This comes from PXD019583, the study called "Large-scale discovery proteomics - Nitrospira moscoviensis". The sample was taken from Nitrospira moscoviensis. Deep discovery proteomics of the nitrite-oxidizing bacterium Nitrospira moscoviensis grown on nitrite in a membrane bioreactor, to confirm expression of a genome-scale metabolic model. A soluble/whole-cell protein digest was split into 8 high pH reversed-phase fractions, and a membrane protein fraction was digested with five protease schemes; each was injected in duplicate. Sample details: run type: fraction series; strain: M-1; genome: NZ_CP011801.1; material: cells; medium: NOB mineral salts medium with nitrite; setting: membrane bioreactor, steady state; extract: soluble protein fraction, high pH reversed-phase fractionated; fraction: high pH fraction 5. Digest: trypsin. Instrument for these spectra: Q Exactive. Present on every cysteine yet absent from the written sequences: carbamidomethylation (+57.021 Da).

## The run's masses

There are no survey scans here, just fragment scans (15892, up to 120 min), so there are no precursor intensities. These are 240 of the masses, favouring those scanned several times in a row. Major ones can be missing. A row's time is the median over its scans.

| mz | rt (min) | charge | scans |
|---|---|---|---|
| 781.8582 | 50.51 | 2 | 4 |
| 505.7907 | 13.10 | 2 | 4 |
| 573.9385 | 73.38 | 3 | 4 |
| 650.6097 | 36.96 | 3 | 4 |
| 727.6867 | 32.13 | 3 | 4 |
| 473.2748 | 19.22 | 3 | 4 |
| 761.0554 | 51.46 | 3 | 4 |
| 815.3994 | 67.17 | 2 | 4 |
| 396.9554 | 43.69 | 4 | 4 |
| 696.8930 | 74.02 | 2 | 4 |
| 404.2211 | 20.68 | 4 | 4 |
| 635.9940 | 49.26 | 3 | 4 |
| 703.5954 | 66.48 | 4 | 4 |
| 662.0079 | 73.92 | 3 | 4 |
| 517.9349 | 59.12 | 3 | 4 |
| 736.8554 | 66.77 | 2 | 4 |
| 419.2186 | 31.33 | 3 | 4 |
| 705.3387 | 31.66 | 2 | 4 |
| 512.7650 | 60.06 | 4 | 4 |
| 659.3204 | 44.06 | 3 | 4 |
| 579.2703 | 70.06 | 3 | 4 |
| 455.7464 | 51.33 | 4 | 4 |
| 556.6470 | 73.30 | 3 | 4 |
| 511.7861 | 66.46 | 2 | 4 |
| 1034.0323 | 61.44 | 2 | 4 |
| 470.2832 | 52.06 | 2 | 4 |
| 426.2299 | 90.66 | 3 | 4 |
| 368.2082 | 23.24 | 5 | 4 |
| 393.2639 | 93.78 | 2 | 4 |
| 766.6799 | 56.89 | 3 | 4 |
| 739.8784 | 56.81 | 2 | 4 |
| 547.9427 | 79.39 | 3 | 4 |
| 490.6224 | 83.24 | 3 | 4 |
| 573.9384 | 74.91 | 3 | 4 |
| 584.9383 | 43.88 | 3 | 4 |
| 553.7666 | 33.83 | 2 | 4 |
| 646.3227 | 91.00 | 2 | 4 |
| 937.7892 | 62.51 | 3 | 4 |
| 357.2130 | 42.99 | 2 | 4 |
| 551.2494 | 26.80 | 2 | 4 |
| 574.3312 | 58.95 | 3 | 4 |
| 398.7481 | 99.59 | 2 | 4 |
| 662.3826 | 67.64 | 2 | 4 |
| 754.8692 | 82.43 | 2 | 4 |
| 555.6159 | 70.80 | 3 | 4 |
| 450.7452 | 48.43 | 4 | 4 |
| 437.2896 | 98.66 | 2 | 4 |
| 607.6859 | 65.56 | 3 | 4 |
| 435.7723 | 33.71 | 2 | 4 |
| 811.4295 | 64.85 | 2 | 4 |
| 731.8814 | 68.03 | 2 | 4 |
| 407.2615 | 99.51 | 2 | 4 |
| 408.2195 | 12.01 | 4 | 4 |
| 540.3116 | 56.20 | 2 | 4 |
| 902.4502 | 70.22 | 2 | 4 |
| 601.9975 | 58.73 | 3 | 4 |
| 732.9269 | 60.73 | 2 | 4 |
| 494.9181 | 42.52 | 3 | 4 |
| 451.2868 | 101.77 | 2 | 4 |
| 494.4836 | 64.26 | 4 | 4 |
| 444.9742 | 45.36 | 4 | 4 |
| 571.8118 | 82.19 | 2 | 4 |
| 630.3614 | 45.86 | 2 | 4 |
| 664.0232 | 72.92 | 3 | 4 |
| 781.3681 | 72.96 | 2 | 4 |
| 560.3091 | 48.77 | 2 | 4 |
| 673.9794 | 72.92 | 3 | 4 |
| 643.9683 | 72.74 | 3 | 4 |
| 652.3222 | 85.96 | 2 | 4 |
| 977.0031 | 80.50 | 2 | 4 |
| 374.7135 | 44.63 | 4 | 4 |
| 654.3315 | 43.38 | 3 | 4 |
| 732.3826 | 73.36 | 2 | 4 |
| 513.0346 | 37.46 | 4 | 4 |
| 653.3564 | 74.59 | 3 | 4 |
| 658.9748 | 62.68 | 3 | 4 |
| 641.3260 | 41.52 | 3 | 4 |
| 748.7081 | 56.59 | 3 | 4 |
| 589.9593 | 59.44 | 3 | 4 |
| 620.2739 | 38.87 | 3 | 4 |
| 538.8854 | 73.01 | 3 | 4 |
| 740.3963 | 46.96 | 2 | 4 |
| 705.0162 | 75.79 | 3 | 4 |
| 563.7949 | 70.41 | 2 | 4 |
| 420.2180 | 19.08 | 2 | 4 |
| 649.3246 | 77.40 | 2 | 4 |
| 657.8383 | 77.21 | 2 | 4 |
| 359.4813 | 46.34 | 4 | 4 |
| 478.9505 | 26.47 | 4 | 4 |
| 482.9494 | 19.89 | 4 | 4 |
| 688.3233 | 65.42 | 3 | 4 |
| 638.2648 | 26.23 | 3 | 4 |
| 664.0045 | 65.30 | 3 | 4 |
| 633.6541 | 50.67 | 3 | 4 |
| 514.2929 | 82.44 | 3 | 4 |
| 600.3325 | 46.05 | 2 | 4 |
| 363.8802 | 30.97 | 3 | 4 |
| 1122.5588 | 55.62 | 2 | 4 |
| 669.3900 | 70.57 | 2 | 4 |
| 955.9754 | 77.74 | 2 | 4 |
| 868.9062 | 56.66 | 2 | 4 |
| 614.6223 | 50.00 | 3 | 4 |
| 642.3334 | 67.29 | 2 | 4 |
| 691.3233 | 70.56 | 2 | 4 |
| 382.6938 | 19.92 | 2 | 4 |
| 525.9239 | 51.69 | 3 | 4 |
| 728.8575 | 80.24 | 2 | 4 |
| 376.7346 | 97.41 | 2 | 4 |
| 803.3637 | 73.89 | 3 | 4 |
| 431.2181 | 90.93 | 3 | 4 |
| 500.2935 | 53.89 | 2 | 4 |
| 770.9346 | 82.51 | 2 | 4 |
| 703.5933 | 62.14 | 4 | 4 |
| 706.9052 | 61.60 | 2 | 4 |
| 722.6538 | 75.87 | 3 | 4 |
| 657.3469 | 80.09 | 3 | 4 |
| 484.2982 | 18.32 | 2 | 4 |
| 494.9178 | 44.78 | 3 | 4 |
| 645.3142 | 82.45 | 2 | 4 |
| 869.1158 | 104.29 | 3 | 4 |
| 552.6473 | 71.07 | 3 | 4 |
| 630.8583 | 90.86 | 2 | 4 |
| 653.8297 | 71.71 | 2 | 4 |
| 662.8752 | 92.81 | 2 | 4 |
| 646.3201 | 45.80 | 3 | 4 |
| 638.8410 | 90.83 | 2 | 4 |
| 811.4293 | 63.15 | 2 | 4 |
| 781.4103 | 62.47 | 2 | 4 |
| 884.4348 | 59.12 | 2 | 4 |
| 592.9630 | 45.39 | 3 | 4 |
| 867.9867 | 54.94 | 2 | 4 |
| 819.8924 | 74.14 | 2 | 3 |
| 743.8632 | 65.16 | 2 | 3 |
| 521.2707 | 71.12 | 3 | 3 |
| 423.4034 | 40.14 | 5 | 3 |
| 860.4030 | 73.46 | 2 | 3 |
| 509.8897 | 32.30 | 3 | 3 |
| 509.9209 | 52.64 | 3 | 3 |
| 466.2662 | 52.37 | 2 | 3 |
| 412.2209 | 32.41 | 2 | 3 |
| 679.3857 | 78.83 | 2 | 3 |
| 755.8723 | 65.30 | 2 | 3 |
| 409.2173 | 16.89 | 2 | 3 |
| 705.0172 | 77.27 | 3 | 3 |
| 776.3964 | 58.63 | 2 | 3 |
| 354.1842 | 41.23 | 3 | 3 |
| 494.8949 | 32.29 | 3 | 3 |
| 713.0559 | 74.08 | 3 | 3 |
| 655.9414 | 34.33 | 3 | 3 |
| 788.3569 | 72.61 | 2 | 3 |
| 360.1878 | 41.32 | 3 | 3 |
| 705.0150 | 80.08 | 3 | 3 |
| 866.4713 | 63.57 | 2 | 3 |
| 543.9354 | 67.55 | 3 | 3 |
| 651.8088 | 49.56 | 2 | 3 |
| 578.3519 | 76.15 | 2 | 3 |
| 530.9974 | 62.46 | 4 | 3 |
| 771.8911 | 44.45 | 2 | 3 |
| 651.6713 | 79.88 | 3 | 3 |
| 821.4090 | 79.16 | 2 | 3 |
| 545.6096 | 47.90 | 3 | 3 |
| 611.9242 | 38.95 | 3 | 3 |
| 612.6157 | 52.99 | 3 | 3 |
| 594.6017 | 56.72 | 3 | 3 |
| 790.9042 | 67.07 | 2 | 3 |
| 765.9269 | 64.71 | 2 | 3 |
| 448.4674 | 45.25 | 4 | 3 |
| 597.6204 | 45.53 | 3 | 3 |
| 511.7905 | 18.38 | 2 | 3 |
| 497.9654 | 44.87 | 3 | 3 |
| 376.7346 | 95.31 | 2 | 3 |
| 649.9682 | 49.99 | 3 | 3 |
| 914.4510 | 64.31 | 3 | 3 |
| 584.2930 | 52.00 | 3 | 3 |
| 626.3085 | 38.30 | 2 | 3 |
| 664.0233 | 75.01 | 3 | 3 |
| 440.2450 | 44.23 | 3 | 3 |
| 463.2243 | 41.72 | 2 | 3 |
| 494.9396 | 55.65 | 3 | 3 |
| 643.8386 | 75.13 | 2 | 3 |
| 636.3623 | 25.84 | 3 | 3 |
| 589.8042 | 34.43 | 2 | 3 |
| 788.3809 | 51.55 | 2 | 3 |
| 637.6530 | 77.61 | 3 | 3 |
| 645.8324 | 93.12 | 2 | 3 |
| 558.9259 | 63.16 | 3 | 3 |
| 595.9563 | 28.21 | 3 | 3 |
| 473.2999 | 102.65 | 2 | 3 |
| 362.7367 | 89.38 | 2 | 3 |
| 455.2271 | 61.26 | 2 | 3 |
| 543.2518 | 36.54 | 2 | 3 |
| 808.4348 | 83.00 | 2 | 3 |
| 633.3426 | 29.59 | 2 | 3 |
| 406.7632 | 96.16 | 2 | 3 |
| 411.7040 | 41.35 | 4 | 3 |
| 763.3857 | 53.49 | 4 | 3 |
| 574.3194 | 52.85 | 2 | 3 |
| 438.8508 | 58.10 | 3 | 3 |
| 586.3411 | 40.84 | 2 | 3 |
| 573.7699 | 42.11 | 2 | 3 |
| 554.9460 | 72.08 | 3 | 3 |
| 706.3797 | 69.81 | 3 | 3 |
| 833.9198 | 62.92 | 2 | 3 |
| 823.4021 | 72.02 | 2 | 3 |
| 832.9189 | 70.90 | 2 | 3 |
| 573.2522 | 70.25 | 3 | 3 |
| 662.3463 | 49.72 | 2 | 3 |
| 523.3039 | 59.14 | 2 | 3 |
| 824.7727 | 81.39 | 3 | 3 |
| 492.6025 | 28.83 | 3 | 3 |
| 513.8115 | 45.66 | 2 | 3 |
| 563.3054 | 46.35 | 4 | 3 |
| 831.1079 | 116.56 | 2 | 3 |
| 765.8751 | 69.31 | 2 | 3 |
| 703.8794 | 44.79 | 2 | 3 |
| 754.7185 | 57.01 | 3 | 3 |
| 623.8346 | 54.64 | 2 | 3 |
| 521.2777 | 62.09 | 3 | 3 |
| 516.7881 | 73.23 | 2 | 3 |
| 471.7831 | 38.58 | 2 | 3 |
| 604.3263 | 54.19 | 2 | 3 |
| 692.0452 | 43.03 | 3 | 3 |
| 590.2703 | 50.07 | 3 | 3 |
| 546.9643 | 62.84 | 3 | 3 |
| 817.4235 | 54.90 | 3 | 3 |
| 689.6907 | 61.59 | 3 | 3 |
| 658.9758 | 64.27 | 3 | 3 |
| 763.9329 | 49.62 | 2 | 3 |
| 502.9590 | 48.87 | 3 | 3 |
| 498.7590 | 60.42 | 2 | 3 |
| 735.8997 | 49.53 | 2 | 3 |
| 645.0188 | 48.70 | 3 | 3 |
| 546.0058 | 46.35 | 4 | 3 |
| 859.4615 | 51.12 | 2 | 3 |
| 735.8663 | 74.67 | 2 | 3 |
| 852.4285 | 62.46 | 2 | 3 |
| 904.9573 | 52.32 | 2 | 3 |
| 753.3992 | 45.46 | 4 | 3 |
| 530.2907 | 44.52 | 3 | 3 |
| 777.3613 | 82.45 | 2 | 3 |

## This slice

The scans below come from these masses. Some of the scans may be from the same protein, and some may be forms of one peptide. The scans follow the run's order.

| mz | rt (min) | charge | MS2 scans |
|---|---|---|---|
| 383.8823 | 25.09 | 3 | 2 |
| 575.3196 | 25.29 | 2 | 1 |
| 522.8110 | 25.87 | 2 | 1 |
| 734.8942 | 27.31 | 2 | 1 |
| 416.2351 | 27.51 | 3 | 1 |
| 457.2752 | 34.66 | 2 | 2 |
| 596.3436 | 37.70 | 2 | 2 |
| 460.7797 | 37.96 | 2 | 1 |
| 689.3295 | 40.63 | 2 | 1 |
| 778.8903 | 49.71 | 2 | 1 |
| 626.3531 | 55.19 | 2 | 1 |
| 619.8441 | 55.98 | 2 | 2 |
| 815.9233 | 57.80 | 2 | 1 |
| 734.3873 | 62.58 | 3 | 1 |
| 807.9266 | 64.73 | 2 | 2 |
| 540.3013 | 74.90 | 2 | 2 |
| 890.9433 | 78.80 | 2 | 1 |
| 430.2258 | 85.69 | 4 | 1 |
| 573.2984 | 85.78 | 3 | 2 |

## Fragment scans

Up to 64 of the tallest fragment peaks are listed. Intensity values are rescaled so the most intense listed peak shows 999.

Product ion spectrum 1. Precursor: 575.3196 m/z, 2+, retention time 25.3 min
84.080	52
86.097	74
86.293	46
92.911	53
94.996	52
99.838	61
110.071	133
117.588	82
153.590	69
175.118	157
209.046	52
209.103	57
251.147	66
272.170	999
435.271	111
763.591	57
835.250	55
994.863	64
Likeliest peptide: ILAHLSQDPR
ID confidence: 0.90
Not ruled out: none
Peak annotations: y1 175.118, y2 272.170, b4 435.271, int(AH) 209.103, Imm-L/I 86.097, Imm-H 110.071

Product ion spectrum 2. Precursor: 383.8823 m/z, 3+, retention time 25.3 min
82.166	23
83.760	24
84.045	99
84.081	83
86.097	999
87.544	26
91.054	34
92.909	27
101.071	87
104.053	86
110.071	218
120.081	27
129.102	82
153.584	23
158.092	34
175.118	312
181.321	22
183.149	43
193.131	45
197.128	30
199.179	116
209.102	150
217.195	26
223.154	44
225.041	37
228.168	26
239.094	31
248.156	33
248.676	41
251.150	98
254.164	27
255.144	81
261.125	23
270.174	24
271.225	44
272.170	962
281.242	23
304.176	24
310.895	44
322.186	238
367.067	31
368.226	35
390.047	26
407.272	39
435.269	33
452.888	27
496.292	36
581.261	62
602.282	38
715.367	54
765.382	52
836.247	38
The same neutral mass as scan 1, in a different charge state and at about the same time. The peaks in common include scan 1's b4, y1 and y2.
Likeliest peptide: ILAHLSQDPR
ID confidence: 0.90
Not ruled out: none
Peak annotations: y1 175.118, y2 272.170, y5 602.282, y6 715.367, b4 435.269, y1-17 158.092, y2-17 255.144, a2 199.179, a4 407.272, int(AH) 209.102, int(HL-28) 223.154, int(HL) 251.150, int(LAH) 322.186, Imm-Q-17 84.045, Imm-L/I 86.097, Imm-Q 101.071, Imm-H 110.071

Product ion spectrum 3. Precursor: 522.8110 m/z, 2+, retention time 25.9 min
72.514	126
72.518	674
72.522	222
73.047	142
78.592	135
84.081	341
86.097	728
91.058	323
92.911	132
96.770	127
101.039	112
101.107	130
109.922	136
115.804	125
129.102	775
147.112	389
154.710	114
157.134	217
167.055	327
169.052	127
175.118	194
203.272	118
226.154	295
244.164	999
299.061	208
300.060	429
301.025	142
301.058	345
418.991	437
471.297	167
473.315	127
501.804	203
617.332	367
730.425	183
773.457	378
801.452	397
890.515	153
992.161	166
Likeliest peptide: IREAFIAPK
ID confidence: 0.99
Not ruled out: none
Peak annotations: y1 147.112, y2 244.164, b5 617.332, b6 730.425, b7 801.452, y1-18 129.102, y2-18 226.154, a7 773.457, Imm-K-17 84.081, Imm-L/I 86.097, Imm-K 101.107

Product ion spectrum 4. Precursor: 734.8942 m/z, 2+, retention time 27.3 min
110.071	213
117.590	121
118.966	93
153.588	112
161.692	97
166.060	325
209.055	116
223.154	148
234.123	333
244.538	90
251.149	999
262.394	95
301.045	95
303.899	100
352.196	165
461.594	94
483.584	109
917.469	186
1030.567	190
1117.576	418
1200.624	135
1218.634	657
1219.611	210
Likeliest peptide: LHTSLNQTVAATGR
ID confidence: 0.90
Not ruled out: none
Peak annotations: y9 917.469, y10 1030.567, y11 1117.576, y12 1218.634, b2 251.149, b3 352.196, y12-18 1200.624, b12-18 1219.611, a2 223.154, Imm-H 110.071

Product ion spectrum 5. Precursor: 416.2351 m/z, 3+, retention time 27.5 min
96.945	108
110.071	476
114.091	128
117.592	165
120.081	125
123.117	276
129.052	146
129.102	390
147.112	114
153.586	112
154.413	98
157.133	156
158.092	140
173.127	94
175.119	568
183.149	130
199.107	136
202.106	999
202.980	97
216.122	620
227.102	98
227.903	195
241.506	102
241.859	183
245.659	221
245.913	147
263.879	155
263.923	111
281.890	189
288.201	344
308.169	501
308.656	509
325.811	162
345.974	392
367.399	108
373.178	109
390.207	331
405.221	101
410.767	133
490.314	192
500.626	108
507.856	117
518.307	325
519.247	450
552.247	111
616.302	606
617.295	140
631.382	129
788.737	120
Likeliest peptide: LGHPLIPEQSR
ID confidence: 0.99
Not ruled out: none
Peak annotations: y1 175.119, y3 390.207, y4 519.247, y5 616.302, y5^2 308.656, b3 308.169, b4 405.221, b5 518.307, b6 631.382, y1-17 158.092, y3-17 373.178, a5 490.314, Imm-H 110.071

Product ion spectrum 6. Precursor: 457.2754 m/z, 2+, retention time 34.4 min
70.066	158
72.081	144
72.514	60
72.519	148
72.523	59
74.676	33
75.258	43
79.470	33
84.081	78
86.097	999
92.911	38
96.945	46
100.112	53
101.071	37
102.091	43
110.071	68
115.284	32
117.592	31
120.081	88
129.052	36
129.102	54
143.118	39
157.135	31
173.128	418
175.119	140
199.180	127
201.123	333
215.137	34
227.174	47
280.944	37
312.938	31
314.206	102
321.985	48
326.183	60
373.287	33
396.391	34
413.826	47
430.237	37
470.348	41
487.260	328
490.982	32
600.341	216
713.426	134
Likeliest peptide: SLILGSPAR
ID confidence: 0.99
Not ruled out: none
Peak annotations: y1 175.119, y4 430.237, y5 487.260, y6 600.341, y7 713.426, b2 201.123, b3 314.206, y3-17 326.183, a2 173.128, int(LI-28) 199.180, int(LI) 227.174, Imm-P 70.066, Imm-L/I 86.097

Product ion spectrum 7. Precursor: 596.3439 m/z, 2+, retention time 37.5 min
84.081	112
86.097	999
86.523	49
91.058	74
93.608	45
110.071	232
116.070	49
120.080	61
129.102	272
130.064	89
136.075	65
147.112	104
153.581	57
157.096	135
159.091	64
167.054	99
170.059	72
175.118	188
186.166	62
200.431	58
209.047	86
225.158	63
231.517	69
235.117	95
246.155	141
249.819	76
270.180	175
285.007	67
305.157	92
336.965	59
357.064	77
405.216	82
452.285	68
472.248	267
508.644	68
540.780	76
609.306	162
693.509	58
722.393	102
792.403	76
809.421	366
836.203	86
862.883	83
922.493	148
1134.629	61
Likeliest peptide: GVILSIHPEAR
ID confidence: 0.99
Not ruled out: none
Peak annotations: y1 175.118, y2 246.155, y4 472.248, y5 609.306, y5^2 305.157, y6 722.393, y7 809.421, y7^2 405.216, b2 157.096, b3 270.180, y7-17 792.403, b5-18 452.285, a2 129.102, int(HP) 235.117, Imm-L/I 86.097, Imm-H 110.071

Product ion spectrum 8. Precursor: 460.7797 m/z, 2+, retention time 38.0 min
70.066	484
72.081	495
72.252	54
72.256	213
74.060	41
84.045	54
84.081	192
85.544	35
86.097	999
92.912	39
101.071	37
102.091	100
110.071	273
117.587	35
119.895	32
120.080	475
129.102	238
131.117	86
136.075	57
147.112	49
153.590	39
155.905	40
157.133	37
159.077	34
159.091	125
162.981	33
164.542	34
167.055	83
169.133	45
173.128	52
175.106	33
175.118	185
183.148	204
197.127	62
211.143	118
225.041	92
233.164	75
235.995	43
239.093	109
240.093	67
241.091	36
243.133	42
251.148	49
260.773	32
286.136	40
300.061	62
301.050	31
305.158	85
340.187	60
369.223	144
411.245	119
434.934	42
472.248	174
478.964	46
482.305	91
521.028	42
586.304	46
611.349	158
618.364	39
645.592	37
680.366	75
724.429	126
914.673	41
Likeliest peptide: VPIEIPPR
ID confidence: 0.99
Not ruled out: none
Peak annotations: y1 175.118, y3 369.223, y4 482.305, y5 611.349, y6 724.429, y7^2 411.245, b2 197.127, a2 169.133, int(PI-28) 183.148, int(PI) 211.143, int(IE) 243.133, int(PIE) 340.187, Imm-P 70.066, Imm-V 72.081, Imm-E-18 84.045, Imm-L/I 86.097

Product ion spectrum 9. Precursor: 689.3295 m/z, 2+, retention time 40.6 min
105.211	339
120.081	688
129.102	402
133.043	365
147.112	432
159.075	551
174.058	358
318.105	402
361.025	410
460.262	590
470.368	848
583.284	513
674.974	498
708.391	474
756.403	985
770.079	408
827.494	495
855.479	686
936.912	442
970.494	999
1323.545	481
Likeliest peptide: FGVRPGAAVDCSAA
ID confidence: 0.90
Not ruled out: none
Peak annotations: b4 460.262, b8 756.403, b9 855.479, b10 970.494, a9 827.494, Imm-F 120.081, Imm-C(cam) 133.043

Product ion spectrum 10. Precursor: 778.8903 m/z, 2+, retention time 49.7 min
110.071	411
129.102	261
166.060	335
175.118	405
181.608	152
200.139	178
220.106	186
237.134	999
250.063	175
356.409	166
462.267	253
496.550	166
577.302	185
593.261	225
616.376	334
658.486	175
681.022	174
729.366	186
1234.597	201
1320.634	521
Likeliest peptide: VHSGCLTADALGSLR
ID confidence: 0.90
Not ruled out: none
Peak annotations: y1 175.118, y6 616.376, y14^2 729.366, b2 237.134, Imm-H 110.071

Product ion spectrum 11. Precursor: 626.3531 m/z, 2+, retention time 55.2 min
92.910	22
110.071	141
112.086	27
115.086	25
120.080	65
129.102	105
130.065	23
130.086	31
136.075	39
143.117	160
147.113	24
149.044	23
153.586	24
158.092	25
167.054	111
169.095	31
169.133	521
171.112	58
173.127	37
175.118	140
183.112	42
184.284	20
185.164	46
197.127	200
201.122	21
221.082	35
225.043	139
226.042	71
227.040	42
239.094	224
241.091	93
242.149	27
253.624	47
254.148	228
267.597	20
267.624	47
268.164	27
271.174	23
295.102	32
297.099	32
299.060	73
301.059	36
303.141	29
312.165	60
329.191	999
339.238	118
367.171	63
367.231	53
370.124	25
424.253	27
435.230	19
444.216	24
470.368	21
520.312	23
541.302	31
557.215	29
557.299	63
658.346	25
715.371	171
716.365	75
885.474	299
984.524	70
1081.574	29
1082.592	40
Likeliest peptide: AVPVGIGTLDPGR
ID confidence: 0.99
Not ruled out: none
Peak annotations: y1 175.118, y3 329.191, y4 444.216, y5 557.299, y6 658.346, y7 715.371, y9 885.474, y10 984.524, y11^2 541.302, b2 171.112, b3 268.164, b4 367.231, b5 424.253, y1-17 158.092, y3-17 312.165, a2 143.117, a4 339.238, int(PVG) 254.148, Imm-R-17 112.086

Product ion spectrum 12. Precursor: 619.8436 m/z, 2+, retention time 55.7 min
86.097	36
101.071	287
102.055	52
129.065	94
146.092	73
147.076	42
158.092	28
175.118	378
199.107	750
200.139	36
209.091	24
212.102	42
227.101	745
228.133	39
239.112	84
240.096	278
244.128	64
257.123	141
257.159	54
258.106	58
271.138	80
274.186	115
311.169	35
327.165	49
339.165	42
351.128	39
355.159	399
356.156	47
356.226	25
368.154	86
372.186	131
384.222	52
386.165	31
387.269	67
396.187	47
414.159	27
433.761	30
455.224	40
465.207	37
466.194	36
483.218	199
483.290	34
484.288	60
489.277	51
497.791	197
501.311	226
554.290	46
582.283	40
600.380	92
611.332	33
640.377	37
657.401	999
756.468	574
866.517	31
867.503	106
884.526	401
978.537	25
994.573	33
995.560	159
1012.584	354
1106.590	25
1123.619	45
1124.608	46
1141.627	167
Likeliest peptide: no peptide assigned

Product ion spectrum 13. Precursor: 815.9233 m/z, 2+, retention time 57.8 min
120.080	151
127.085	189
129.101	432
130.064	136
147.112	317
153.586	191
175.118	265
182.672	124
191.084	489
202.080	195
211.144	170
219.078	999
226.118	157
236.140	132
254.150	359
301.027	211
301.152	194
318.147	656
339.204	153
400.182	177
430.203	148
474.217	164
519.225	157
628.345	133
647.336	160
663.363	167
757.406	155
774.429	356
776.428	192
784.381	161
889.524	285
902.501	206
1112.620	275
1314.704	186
Likeliest peptide: M[Oxidation]AVNSPIQGSAADLIK
ID confidence: 0.90
Not ruled out: none
Peak annotations: y1 147.112, y8 774.429, y9 902.501, y11 1112.620, b2 219.078, b3 318.147, b5 519.225, y1-18 129.101, y8-17 757.406, b3-64 254.150, a2 191.084, int(NS) 202.080, int(PI) 211.144

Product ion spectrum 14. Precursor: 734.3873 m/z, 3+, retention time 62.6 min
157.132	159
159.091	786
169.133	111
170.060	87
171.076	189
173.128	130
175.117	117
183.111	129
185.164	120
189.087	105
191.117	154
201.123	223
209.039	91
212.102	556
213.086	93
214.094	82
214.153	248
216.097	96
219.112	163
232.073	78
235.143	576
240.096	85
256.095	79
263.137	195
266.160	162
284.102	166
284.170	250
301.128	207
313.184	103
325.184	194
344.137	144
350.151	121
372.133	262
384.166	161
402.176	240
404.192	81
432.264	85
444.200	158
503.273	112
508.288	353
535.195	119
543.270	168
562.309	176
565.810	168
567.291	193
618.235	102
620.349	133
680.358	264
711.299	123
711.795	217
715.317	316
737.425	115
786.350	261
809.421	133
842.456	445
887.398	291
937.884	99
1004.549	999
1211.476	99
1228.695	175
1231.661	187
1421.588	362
Likeliest peptide: LSSTEPNLQNIPVKGDYGLR
ID confidence: 0.90
Not ruled out: none
Peak annotations: y1 175.117, y4 508.288, y9 1004.549, y11 1231.661, y12^2 680.358, y15^2 842.456, b2 201.123, b2-18 183.111, a2 173.128, int(PNL) 325.184
Probable second peptide in the scan: VYWNTIPNCYTAGDVCHK (3+), giving b2 263.137, y2 284.170, y3 444.200, y4 543.270, y6 715.317, y7 786.350, y8 887.398, y12 1421.588

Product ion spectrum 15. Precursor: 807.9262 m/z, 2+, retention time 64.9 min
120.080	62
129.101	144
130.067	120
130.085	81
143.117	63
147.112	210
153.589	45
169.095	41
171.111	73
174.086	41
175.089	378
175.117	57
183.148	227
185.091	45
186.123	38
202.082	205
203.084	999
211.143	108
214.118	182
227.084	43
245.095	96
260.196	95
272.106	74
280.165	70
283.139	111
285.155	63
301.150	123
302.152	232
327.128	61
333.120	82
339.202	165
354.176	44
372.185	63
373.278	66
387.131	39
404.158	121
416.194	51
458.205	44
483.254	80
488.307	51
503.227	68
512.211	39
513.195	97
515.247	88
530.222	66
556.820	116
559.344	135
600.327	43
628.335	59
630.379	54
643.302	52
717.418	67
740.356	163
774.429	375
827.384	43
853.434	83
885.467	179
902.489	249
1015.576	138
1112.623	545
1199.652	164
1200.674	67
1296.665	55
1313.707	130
Compared with scan 13, this peptide measures about 15.99 Da lighter. Recurring here: scan 13's y1, y8, y9 and y11. Moved by the same mass: that scan's b2 to 203.084, b3 to 302.152, b5 to 503.227.
Likeliest peptide: MAVNSPIQGSAADLIK
ID confidence: 0.99
Not ruled out: none
Peak annotations: y1 147.112, y2 260.196, y3 373.278, y4 488.307, y5 559.344, y6 630.379, y7 717.418, y8 774.429, y9 902.489, y10 1015.576, y11 1112.623, y11^2 556.820, y12 1199.652, y12^2 600.327, y13 1313.707, b2 203.084, b3 302.152, b4 416.194, b5 503.227, y1-18 129.101, y1-17 130.085, y9-17 885.467, y13-17 1296.665, a2 175.089, int(AV-28) 143.117, int(AV) 171.111, int(NS-28) 174.086, int(PI-28) 183.148, int(SP) 185.091, int(VN-28) 186.123, int(NS) 202.082, int(PI) 211.143, int(VN) 214.118, int(VNS-18) 283.139, int(AVN) 285.155, int(VNS) 301.150, int(PIQ) 339.202, int(AVNS) 372.185, int(PIQGS) 483.254

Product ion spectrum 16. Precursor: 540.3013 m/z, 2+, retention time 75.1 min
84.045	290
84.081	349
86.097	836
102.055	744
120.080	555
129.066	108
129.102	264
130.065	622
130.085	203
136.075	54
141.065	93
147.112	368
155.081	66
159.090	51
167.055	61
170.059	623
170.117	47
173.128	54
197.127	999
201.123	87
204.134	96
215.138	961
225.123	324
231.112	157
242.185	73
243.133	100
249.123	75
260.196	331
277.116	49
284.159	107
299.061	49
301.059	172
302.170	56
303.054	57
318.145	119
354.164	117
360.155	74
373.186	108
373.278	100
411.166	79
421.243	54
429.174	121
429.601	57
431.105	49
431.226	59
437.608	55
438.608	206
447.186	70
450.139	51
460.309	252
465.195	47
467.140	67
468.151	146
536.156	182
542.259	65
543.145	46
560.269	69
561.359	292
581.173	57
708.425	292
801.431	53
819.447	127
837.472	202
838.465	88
Likeliest peptide: ELEFTSLLK
ID confidence: 0.99
Not ruled out: none
Peak annotations: y1 147.112, y2 260.196, y3 373.278, y4 460.309, y5 561.359, y6 708.425, y7 837.472, b2 243.133, y1-18 129.102, y1-17 130.085, y2-18 242.185, y7-18 819.447, b2-18 225.123, b3-18 354.164, a1 102.055, a2 215.138, int(SL-28) 173.128, int(SL) 201.123, int(FT-18) 231.112, int(FT) 249.123, int(EF) 277.116, int(TSL-18) 284.159, int(TSL) 302.170, int(EFTS) 465.195, Imm-E-18 84.045, Imm-K-17 84.081, Imm-L/I 86.097, Imm-F 120.080

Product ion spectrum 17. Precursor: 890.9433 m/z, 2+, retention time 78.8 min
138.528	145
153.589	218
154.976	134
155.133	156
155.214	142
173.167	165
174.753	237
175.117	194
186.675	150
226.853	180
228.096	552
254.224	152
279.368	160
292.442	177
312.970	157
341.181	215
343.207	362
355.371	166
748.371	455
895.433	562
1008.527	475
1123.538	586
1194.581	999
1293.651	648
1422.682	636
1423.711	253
Likeliest peptide: GTSIEVADLFYNQPAR
ID confidence: 0.99
Not ruled out: none
Peak annotations: y1 175.117, y3 343.207, y6 748.371, y7 895.433, y8 1008.527, y9 1123.538, y10 1194.581, y11 1293.651, y12 1422.682, b3-18 228.096, b4-18 341.181

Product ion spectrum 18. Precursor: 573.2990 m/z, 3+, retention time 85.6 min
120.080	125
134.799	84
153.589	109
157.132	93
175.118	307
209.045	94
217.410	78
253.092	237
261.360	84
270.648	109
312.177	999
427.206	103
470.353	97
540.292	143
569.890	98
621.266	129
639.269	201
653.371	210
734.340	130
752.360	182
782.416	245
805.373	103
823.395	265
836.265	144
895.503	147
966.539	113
Likeliest peptide: DHGLDTLALELLDHR
ID confidence: 0.99
Not ruled out: none
Peak annotations: y1 175.118, y2 312.177, y3 427.206, y4 540.292, y4^2 270.648, y5 653.371, y6 782.416, y7 895.503, y8 966.539, b2 253.092, b6 639.269, b7 752.360, b8 823.395, b6-18 621.266, b7-18 734.340, b8-18 805.373

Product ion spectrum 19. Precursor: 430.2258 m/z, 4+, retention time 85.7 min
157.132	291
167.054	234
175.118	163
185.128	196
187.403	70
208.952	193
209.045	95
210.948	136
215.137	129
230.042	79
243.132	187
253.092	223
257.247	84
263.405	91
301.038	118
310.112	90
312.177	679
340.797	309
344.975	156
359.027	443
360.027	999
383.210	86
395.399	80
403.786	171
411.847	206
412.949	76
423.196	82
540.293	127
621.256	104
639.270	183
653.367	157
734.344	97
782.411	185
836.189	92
The same neutral mass as scan 18, at another charge and at about the same time. Recurring here: that scan's b2, b6, y1, y2, y5 and y6.
Likeliest peptide: DHGLDTLALELLDHR
ID confidence: 0.99
Not ruled out: none
Peak annotations: y1 175.118, y2 312.177, y5 653.367, y6 782.411, b2 253.092, b3 310.112, b4 423.196, b6 639.270, b6-18 621.256, b7-18 734.344

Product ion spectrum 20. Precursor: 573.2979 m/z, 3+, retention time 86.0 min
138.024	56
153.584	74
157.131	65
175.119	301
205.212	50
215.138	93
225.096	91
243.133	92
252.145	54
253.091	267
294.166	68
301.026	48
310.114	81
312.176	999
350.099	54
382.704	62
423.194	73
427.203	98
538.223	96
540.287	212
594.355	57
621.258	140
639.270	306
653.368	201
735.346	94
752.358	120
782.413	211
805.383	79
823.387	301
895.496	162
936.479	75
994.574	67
The same neutral mass as scan 19, in a different charge state and at about the same time. The peaks in common include that scan's b2, b3, b4, b6, y1, y2, y5 and y6.
Likeliest peptide: DHGLDTLALELLDHR
ID confidence: 0.99
Not ruled out: none
Peak annotations: y1 175.119, y2 312.176, y3 427.203, y4 540.287, y5 653.368, y6 782.413, y7 895.496, b2 253.091, b3 310.114, b4 423.194, b5 538.223, b6 639.270, b7 752.358, b8 823.387, b9 936.479, y2-18 294.166, y6-18^2 382.704, b6-18 621.258, b8-18 805.383, a2 225.096, int(TL) 215.138, int(LE) 243.133

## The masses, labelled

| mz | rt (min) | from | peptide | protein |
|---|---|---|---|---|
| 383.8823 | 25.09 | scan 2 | ILAHLSQDPR | polA |
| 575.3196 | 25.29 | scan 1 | ILAHLSQDPR | polA |
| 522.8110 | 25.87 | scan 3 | IREAFIAPK | polA |
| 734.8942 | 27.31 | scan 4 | LHTSLNQTVAATGR | polA |
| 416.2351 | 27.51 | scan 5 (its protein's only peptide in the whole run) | LGHPLIPEQSR | Putative DNA mismatch repair protein, MutS family (A0A0K2G9H6) (rests on one peptide) |
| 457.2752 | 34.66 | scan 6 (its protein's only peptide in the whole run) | SLILGSPAR | yrdA (rests on one peptide) |
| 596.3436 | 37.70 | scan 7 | GVILSIHPEAR | Adenosyl-chloride synthase (A0A0K2GGF8) |
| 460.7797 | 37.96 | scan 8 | VPIEIPPR | ribBA |
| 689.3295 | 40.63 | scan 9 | FGVRPGAAVDCSAA | Adenosyl-chloride synthase (A0A0K2GGF8) |
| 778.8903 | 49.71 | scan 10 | VHSGCLTADALGSLR | ribBA |
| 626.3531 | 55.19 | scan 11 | AVPVGIGTLDPGR | mutL |
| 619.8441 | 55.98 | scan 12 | unknown | - |
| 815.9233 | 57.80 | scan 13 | M[Oxidation]AVNSPIQGSAADLIK | polA |
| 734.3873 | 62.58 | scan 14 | LSSTEPNLQNIPVKGDYGLR | polA |
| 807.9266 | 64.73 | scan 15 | MAVNSPIQGSAADLIK | polA |
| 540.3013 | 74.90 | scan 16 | ELEFTSLLK | polA |
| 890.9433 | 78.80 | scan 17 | GTSIEVADLFYNQPAR | mutL |
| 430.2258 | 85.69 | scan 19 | DHGLDTLALELLDHR | polA |
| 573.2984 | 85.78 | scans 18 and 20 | DHGLDTLALELLDHR | polA |

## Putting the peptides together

- Scans 1, 2, 3, 4, 13, 14, 15, 16, 18, 19 and 20: 7 peptides of DNA polymerase I (polA, A0A0K2GIU7). These scans cover residues 270-278, 407-421, 601-643, 659-668 and 788-803 of its 878 residues.
- Scans 7 and 9: 2 peptides of Adenosyl-chloride synthase (NITMOv2_3319, A0A0K2GGF8). These scans cover residues 26-36 and 253-266 of its 266 residues.
- Scans 8 and 10: 2 peptides of Riboflavin biosynthesis protein RibBA (ribBA, A0A0K2G9V5). These scans cover residues 255-269 and 374-381 of its 402 residues.
- Scans 11 and 17: 2 peptides of DNA mismatch repair protein MutL (mutL, A0A0K2GGW3). These scans cover residues 147-162 and 495-507 of its 593 residues.